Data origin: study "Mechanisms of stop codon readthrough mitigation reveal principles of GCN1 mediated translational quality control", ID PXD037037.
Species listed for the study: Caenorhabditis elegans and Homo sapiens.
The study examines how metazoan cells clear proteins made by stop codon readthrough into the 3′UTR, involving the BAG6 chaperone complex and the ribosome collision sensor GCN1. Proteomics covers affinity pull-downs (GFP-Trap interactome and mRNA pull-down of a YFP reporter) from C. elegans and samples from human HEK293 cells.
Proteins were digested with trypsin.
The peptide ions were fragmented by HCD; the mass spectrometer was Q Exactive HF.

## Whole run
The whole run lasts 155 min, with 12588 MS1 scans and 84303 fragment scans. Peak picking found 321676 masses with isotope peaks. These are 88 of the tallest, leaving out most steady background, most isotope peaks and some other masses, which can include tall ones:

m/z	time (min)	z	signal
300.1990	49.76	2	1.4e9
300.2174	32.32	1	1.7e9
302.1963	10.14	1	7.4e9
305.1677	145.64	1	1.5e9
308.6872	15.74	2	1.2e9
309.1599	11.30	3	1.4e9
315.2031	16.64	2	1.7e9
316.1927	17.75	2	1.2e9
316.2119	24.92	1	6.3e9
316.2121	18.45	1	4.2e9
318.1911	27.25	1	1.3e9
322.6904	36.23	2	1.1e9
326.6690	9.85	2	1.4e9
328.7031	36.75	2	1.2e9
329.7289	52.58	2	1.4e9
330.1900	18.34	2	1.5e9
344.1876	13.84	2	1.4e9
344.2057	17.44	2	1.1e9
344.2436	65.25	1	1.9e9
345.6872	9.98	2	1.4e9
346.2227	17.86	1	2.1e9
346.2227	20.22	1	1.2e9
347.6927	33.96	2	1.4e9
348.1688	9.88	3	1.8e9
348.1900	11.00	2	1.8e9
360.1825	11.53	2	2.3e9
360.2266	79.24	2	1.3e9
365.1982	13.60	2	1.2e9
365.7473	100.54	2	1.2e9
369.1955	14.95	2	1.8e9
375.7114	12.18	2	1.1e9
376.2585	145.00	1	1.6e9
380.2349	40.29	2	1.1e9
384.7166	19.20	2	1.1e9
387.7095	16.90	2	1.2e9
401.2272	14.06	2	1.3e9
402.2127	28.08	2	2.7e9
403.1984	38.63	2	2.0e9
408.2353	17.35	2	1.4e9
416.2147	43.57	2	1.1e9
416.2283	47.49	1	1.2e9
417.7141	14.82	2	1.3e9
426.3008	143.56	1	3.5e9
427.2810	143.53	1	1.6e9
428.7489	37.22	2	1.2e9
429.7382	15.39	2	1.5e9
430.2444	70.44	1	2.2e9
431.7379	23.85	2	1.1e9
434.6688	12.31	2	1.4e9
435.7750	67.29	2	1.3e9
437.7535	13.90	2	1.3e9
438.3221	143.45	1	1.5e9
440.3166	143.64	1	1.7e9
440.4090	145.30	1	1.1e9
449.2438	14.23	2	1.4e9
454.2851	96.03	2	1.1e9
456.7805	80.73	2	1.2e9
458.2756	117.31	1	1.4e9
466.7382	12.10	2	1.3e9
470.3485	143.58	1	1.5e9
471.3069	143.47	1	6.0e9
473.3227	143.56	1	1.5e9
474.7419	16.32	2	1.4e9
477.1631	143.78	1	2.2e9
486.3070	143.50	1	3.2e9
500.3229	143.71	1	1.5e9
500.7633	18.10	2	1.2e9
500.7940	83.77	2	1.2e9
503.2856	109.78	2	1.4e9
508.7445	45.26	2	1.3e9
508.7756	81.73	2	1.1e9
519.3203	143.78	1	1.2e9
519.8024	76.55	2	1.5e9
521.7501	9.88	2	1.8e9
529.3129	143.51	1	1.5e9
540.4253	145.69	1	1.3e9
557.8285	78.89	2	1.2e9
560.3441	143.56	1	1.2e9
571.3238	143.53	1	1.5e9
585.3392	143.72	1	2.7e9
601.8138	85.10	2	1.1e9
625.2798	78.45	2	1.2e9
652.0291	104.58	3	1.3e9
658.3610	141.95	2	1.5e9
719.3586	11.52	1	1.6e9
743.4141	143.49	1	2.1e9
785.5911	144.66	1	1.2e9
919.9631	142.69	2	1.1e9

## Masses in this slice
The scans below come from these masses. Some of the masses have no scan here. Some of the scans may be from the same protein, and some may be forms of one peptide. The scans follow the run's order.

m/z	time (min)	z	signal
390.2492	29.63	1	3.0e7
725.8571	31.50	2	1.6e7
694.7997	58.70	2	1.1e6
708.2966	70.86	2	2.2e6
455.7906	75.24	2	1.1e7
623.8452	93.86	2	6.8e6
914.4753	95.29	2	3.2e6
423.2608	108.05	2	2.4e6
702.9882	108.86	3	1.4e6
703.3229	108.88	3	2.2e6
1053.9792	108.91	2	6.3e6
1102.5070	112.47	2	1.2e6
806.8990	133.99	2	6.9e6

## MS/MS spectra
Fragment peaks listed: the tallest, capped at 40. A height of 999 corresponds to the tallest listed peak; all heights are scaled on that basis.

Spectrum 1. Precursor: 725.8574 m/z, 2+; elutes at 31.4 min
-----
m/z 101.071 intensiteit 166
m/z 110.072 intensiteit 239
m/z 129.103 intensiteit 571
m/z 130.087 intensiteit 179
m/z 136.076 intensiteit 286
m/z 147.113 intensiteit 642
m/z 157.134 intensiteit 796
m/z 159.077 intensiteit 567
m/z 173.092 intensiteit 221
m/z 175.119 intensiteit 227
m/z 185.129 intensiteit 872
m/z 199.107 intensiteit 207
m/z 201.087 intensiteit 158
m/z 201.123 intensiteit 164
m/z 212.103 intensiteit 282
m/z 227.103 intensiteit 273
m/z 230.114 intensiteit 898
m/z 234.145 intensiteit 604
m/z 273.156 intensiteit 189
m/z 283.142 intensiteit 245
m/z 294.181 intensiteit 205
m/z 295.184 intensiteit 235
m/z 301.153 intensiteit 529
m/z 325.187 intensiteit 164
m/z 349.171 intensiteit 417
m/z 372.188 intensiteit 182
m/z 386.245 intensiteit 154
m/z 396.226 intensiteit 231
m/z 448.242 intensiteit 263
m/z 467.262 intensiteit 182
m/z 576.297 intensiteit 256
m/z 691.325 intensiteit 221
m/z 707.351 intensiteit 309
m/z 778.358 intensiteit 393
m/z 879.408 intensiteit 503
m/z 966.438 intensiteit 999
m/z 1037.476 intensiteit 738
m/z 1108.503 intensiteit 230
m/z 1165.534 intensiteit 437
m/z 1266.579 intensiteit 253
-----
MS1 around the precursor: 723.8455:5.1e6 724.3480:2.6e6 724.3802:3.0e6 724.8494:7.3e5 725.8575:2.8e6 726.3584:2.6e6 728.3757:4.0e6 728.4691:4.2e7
Assignment: LATGAASTSDQVDSK, probability 99%
Protein: Stromal interaction molecule 1 (stim-1, G5EF60)
Fragment annotation: 101.07 [imm. Q], 129.10 [y1-H2O+], 130.09 [y1-NH3+], 147.11 [y1+], 157.13 [a2+], 159.08 [internal TG], 173.09 [internal AT], 185.13 [b2+], 212.10 [internal ATG-H2O], 230.11 [internal ATG], 234.15 [y2+], 301.15 [internal ATGA], 325.19 [b4-H2O+], 349.17 [y3+], 396.23 [b5-H2O+], 448.24 [y4+], 467.26 [b6-H2O+], 576.30 [y5+], 691.33 [y6+], 778.36 [y7+], 879.41 [y8+], 966.44 [y9+], 1037.48 [y10+], 1108.50 [y11+], 1165.53 [y12+], 1266.58 [y13+]

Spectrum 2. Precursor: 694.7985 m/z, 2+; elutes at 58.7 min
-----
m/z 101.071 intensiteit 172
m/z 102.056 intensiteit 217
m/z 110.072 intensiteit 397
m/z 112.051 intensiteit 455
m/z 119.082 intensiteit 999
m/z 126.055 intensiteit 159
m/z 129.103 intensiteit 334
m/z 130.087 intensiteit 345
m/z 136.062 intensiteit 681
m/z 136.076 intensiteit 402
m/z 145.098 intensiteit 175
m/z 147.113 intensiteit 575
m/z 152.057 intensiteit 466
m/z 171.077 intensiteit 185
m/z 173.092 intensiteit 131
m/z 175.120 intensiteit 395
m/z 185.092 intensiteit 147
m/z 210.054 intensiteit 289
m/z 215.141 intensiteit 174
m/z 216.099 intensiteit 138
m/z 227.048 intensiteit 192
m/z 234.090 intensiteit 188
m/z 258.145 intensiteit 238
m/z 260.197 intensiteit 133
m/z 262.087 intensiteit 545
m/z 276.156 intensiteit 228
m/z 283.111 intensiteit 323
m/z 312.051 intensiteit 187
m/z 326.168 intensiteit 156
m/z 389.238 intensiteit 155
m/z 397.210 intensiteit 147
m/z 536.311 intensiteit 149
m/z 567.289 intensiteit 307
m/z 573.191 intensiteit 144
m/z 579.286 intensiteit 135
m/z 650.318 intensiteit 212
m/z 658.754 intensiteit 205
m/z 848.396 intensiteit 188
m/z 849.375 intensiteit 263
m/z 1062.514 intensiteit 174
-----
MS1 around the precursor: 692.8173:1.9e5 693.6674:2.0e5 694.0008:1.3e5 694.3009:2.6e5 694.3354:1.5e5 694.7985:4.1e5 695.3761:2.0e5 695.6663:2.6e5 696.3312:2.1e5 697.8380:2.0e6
Assignment: TC(cam)ENEM(ox)AFLEK isolated at M+1, probability 99%
Protein: Stromal interaction molecule 1 (stim-1, G5EF60)
Fragment annotation: 102.06 [imm. E], 129.10 [y1-H2O+], 130.09 [y1-NH3+], 147.11 [y1+], 234.09 [a2+], 258.15 [y2-H2O+], 262.09 [b2+], 276.16 [y2+], 389.24 [y3+], 536.31 [y4+], 1062.51 [y9-CH4SO+]

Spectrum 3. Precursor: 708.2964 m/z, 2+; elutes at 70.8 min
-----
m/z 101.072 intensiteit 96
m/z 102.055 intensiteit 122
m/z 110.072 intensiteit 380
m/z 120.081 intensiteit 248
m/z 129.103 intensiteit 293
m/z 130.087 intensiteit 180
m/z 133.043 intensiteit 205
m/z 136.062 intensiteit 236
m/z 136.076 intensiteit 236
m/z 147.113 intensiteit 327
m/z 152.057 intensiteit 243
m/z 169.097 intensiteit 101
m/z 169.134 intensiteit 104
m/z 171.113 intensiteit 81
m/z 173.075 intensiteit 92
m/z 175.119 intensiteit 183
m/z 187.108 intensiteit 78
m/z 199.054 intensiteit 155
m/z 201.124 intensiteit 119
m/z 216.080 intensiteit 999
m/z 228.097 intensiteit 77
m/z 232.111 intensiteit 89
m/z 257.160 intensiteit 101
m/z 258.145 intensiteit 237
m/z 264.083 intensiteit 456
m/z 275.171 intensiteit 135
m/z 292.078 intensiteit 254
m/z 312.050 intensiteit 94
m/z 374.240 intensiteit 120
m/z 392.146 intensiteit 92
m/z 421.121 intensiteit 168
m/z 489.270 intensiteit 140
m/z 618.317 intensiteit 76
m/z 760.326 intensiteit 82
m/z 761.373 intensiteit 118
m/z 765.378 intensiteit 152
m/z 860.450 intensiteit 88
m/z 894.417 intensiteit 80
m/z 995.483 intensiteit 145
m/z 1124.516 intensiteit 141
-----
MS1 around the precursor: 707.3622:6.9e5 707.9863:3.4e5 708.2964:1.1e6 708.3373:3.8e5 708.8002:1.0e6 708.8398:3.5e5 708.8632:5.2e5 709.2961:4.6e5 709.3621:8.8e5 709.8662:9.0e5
Assignment: C(cam)METEFEDVQK, probability 99%
Protein: Stromal interaction molecule 1 (stim-1, G5EF60)
Fragment annotation: 101.07 [imm. Q], 102.06 [imm. E], 120.08 [imm. F], 129.10 [y1-H2O+], 130.09 [y1-NH3+], 133.04 [a1+], 147.11 [y1+], 257.16 [y2-H2O+], 258.15 [y2-NH3+], 264.08 [a2+], 275.17 [y2+], 292.08 [b2+], 374.24 [y3+], 392.15 [internal FED], 421.12 [b3+], 489.27 [y4+], 618.32 [y5+], 765.38 [y6+], 894.42 [y7+], 995.48 [y8+], 1124.52 [y9+]

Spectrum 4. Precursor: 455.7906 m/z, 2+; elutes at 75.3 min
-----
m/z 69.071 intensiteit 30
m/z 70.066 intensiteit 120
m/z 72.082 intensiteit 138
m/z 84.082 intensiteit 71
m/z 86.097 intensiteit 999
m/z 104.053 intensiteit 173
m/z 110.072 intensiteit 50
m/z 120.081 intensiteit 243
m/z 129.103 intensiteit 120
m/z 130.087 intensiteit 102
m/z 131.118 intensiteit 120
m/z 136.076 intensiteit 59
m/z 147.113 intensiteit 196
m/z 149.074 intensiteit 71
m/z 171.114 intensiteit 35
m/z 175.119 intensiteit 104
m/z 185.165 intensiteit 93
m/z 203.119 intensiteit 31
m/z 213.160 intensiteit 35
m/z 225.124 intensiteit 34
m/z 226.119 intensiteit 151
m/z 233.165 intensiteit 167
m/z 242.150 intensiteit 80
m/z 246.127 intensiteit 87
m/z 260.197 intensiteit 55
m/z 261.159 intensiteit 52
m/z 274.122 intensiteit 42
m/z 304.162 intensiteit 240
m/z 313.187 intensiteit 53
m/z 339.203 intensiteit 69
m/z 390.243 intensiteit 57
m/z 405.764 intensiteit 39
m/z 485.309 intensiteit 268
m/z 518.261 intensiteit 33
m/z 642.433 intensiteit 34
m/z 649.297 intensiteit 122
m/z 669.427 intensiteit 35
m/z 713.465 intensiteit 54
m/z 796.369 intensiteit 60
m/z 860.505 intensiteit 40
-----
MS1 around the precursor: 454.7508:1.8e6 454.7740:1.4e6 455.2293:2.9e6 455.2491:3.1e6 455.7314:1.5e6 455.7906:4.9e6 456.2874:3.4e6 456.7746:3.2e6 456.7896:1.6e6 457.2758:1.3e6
Assignment: IQAIPQIK, probability 98%
Protein: Probable glutathione S-transferase 5 (gst-5, Q09596)
Fragment annotation: 70.07 [imm. P], 84.08 [imm. K-NH3], 86.10 [imm. L/I], 129.10 [y1-H2O+], 130.09 [y1-NH3+], 147.11 [y1+], 225.12 [b2-NH3+], 226.12 [internal PQ], 242.15 [b2+], 260.20 [y2+], 313.19 [b3+], 339.20 [internal IPQ], 485.31 [y4+], 669.43 [y6+]

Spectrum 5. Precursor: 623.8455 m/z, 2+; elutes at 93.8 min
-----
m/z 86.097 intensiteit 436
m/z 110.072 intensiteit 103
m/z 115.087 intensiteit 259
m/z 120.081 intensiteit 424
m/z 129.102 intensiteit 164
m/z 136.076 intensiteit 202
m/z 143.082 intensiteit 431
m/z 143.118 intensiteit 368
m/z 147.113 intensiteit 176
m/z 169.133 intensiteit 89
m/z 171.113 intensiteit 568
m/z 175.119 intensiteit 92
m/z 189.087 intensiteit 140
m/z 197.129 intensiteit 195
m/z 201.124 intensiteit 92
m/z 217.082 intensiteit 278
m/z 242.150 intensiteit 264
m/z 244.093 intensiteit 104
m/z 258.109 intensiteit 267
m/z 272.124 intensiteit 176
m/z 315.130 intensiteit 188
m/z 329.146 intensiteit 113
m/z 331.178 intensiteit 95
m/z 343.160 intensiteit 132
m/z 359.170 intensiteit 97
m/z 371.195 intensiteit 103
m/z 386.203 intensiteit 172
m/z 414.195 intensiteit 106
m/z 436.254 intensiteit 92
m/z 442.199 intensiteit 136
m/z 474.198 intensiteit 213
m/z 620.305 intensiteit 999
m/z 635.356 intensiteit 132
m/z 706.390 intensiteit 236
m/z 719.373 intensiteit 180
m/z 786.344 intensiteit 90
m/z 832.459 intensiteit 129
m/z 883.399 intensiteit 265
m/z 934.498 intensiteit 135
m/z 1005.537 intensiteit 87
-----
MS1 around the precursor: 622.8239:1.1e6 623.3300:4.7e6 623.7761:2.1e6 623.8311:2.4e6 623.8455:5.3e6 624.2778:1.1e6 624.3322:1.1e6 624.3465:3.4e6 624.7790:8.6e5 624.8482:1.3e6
Assignment: VAAADIAAQAAFK, probability 99%
Protein: UBX domain-containing protein 6 (ubxn-6, Q8WTJ4)
Fragment annotation: 86.10 [imm. L/I], 120.08 [imm. F], 129.10 [y1-H2O+], 143.12 [a2+], 147.11 [y1+], 171.11 [b2+], 242.15 [b3+], 329.15 [internal AAAD], 371.20 [internal AADI], 436.25 [y4+], 635.36 [y6+], 706.39 [y7+], 934.50 [y9+], 1005.54 [y10+]
Apparently also in the isolation window: AADGVIVPGGFDK, charge 2, m/z 623.33; its peaks: 143.08 [b2+], 258.11 [b3+], 315.13 [b4+], 620.31 [y6+], 719.37 [y7+], 832.46 [y8+]

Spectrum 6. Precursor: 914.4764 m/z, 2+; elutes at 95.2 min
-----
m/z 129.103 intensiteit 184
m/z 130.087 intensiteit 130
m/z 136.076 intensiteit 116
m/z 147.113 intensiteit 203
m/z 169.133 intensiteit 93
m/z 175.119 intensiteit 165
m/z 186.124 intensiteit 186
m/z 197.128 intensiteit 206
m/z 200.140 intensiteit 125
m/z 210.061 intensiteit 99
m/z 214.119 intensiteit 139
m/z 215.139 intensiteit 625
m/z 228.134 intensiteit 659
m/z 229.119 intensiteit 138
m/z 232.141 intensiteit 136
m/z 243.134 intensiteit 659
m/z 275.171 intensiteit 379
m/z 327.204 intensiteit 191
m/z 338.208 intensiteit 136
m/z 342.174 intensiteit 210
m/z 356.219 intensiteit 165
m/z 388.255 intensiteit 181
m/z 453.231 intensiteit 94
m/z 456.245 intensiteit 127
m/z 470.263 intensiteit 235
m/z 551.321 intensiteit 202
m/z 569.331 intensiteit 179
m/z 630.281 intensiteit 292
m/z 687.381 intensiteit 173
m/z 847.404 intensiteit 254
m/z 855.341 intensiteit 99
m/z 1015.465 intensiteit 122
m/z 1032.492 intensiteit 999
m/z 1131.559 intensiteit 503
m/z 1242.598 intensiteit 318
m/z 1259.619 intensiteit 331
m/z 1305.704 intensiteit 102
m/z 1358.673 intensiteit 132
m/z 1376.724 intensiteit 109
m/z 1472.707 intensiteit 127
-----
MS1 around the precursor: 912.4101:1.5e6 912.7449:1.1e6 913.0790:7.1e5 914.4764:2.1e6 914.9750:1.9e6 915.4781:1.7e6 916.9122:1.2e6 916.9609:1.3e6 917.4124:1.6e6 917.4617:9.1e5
Assignment: EIINVQVGQC(cam)GNQIGAK, probability 99%
Protein: Tubulin beta chain (tbb-6, G5EF01)
Fragment annotation: 129.10 [y1-H2O+], 130.09 [y1-NH3+], 147.11 [y1+], 186.12 [internal NV-CO], 200.14 [y2-H2O+], 214.12 [internal NV], 215.14 [a2+], 228.13 [internal IN], 243.13 [b2+], 275.17 [y3+], 327.20 [internal INV], 338.21 [b3-H2O+], 356.22 [b3+], 388.26 [y4+], 453.23 [b4-NH3+], 470.26 [b4+], 551.32 [b5-H2O+], 569.33 [b5+], 687.38 [y7+], 847.40 [y8+], 1015.47 [y10-NH3+], 1032.49 [y10+], 1131.56 [y11+], 1242.60 [y12-NH3+], 1259.62 [y12+], 1358.67 [y13+]

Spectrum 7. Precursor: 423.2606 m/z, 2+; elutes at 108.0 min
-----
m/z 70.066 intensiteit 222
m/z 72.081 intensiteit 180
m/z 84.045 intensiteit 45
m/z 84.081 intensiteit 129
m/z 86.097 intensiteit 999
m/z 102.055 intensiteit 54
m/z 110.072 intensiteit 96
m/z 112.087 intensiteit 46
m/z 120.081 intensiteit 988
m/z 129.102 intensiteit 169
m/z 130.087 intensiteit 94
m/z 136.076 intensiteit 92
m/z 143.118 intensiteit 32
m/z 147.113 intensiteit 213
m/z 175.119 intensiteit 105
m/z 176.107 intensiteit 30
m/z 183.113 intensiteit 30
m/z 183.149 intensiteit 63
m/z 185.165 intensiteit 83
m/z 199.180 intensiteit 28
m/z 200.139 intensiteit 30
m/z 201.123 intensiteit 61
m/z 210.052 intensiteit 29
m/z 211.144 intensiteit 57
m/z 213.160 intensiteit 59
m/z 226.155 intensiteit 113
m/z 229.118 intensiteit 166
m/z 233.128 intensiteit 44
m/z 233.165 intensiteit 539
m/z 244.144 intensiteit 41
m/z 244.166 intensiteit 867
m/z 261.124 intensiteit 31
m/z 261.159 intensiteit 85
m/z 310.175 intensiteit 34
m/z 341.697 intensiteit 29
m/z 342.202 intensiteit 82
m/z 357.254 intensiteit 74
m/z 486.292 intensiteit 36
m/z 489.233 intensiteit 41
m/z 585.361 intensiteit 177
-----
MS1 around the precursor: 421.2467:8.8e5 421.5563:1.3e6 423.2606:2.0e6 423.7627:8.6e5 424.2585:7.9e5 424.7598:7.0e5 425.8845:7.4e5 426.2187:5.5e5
Assignment: FIVEIPK, probability 99%
Protein: CUB-like domain-containing protein (CELE_K10D11.6, O17949)
Fragment annotation: 70.07 [imm. P], 72.08 [imm. V], 84.05 [imm. E-H2O], 84.08 [imm. K-NH3], 86.10 [imm. L/I], 102.06 [imm. E], 120.08 [imm. F], 129.10 [y1-H2O+], 130.09 [y1-NH3+], 147.11 [y1+], 183.15 [internal IP-CO], 185.17 [internal IV-CO], 201.12 [internal VE-CO], 211.14 [internal IP], 213.16 [internal IV], 226.16 [y2-H2O+], 229.12 [internal VE], 233.17 [a2+], 244.17 [y2+], 261.16 [b2+], 342.20 [internal IVE], 486.29 [y4+], 585.36 [y5+]

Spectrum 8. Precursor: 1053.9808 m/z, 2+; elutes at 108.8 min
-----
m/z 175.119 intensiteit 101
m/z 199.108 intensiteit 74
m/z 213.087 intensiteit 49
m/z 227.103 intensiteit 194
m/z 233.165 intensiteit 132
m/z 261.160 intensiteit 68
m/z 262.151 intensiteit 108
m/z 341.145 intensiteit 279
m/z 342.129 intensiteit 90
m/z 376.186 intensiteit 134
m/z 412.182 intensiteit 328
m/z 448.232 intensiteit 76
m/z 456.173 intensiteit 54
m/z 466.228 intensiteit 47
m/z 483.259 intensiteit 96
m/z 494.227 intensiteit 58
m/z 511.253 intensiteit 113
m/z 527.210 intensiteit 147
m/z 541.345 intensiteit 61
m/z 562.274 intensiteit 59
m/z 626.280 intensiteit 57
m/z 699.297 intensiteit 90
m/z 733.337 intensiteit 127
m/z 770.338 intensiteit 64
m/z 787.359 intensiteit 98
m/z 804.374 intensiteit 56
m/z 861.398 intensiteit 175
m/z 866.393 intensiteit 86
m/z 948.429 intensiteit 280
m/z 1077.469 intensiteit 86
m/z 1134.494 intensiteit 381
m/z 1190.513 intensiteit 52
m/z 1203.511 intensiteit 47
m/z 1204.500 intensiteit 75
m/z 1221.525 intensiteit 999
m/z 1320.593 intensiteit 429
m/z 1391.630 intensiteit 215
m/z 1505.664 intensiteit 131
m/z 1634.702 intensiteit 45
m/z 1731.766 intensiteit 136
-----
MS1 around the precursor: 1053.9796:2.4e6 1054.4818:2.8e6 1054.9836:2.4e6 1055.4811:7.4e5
Assignment: LFDPENAVSGESGAGNNWSR, probability 99%
Protein: Tubulin beta chain (tbb-6, G5EF01)
Fragment annotation: 175.12 [y1+], 199.11 [internal PE-CO], 213.09 [internal DP], 227.10 [internal PE], 233.17 [a2+], 261.16 [b2+], 262.15 [y2+], 341.15 [internal PEN], 342.13 [internal DPE], 376.19 [b3+], 412.18 [internal PENA], 448.23 [y3+], 456.17 [internal DPEN], 511.25 [internal PENAV], 562.27 [y4+], 699.30 [b6-NH3+], 733.34 [y6+], 770.34 [b7-NH3+], 787.36 [b7+], 804.37 [y7+], 861.40 [y8+], 866.39 [y17++], 948.43 [y9+], 1077.47 [y10+], 1134.49 [y11+], 1203.51 [y12-H2O+], 1204.50 [y12-NH3+], 1221.53 [y12+], 1320.59 [y13+], 1391.63 [y14+], 1505.66 [y15+], 1634.70 [y16+], 1731.77 [y17+]

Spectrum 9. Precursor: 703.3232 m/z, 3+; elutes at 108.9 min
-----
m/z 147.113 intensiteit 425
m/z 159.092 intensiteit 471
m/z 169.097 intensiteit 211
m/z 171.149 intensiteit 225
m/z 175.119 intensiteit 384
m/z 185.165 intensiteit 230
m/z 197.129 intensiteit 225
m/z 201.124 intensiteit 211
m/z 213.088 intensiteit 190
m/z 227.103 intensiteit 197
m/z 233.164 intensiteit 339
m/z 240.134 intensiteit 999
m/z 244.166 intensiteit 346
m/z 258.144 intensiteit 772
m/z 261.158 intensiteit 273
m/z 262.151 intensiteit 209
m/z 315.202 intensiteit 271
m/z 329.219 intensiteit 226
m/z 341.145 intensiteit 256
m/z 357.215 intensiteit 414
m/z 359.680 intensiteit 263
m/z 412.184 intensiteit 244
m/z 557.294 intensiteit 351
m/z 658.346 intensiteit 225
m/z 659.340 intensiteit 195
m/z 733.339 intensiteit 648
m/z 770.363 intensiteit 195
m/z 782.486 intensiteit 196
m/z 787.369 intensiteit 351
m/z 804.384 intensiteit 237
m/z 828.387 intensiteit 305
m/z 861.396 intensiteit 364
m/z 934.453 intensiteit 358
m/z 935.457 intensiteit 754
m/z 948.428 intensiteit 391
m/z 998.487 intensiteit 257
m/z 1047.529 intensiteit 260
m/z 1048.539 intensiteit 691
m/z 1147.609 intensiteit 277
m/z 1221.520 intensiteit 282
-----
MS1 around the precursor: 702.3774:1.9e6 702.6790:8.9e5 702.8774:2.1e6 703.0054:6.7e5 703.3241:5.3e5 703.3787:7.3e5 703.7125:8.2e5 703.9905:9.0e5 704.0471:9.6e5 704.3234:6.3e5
Assignment: LFDPENAVSGESGAGNNWSR isolated at M+1, probability 90%
Protein: Tubulin beta chain (tbb-6, G5EF01)
Fragment annotation: 159.09 [imm. W], 175.12 [y1+], 233.16 [a2+], 240.13 [internal AVS-H2O], 258.14 [internal AVS], 261.16 [b2+], 262.15 [y2+], 341.15 [internal PEN], 412.18 [internal PENA], 733.34 [y6+], 787.37 [b7+], 804.38 [y7+], 861.40 [y8+], 948.43 [y9+], 1221.52 [y12+]

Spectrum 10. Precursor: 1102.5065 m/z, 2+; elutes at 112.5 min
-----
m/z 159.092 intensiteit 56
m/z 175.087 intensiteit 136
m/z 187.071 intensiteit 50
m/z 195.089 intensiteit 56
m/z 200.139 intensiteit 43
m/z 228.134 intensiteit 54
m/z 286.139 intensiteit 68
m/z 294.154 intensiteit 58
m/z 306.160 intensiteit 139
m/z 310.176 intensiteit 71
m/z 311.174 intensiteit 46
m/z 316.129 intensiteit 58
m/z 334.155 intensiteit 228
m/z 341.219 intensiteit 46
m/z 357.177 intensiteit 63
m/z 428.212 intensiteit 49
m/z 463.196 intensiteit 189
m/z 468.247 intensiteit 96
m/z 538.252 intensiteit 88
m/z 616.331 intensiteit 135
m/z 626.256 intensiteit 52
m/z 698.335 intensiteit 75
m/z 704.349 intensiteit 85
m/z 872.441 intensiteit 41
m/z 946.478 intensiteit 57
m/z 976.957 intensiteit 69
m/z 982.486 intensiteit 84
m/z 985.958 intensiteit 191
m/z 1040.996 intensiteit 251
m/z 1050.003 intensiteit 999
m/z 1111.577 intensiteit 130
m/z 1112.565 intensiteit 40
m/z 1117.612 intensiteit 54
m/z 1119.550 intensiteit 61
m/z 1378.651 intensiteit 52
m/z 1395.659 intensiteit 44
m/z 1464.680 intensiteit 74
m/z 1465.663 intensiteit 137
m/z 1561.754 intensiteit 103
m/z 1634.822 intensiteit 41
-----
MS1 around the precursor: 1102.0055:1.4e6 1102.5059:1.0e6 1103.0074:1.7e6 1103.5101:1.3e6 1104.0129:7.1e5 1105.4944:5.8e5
Assignment: FWEYISEEHGLQTDGTYK isolated at M+1, probability 90%
Protein: Tubulin beta chain (tbb-6, G5EF01)
Fragment annotation: 159.09 [imm. W], 306.16 [a2+], 310.18 [y2+], 334.16 [b2+], 463.20 [b3+], 468.25 [y4+], 626.26 [b4+], 982.49 [y9+], 1119.55 [y10+], 1464.68 [y13+]

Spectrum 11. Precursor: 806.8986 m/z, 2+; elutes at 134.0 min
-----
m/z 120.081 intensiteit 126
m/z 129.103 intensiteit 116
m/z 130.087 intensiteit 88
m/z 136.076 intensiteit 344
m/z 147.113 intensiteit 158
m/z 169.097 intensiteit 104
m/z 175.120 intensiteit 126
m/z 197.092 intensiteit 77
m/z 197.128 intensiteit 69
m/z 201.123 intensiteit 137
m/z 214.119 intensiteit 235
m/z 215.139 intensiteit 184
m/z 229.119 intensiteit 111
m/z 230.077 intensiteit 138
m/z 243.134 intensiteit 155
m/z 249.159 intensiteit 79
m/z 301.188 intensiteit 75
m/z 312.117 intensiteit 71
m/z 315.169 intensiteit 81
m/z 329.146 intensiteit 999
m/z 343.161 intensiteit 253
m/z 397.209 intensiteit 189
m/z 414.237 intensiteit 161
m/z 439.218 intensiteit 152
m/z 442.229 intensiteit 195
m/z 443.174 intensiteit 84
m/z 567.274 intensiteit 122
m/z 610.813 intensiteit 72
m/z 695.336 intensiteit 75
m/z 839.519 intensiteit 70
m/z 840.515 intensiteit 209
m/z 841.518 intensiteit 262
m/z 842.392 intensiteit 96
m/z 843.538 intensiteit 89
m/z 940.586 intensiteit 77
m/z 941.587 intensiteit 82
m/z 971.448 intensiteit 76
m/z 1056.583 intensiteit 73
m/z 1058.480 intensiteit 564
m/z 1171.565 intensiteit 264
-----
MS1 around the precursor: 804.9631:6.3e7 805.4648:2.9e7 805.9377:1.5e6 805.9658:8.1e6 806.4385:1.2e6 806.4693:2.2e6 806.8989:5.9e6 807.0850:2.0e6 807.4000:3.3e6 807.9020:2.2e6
Assignment: VNDLISEFQQYEK, probability 99%
Protein: Tubulin beta chain (tbb-6, G5EF01)
Fragment annotation: 120.08 [imm. F], 129.10 [y1-H2O+], 130.09 [y1-NH3+], 136.08 [imm. Y], 147.11 [y1+], 197.09 [b2-NH3+], 201.12 [internal IS], 214.12 [b2+], 229.12 [internal DL], 230.08 [internal ND], 312.12 [b3-NH3+], 329.15 [b3+], 343.16 [internal NDL], 414.24 [a4+], 439.22 [y3+], 442.23 [b4+], 567.27 [y4+], 695.34 [y5+], 971.45 [y7+], 1058.48 [y8+], 1171.57 [y9+]

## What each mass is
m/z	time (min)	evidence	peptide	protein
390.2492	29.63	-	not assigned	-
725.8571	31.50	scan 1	LATGAASTSDQVDSK	stim-1
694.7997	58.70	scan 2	TC(cam)ENEM(ox)AFLEK isolated at M+1	stim-1
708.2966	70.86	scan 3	C(cam)METEFEDVQK	stim-1
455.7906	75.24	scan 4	IQAIPQIK	gst-5
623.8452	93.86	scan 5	VAAADIAAQAAFK	ubxn-6
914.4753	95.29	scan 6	EIINVQVGQC(cam)GNQIGAK	tbb-6
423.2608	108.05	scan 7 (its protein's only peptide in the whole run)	FIVEIPK	CUB-like domain-containing protein (O17949) (rests on one peptide)
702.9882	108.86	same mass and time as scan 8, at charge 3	LFDPENAVSGESGAGNNWSR	tbb-6
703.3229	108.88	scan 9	LFDPENAVSGESGAGNNWSR isolated at M+1	tbb-6
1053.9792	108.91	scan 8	LFDPENAVSGESGAGNNWSR	tbb-6
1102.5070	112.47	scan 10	FWEYISEEHGLQTDGTYK isolated at M+1	tbb-6
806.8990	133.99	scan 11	VNDLISEFQQYEK	tbb-6

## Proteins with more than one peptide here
- Scans 1, 2 and 3: 3 peptides of Stromal interaction molecule 1 (stim-1, G5EF60). These scans cover residues 232-242, 297-307 and 339-353 of its 530 residues.
- Scans 6, 8, 9, 10 and 11: 4 peptides of Tubulin beta chain (tbb-6, G5EF01). These scans cover residues 3-37, 84-103 and 410-422 of its 426 residues.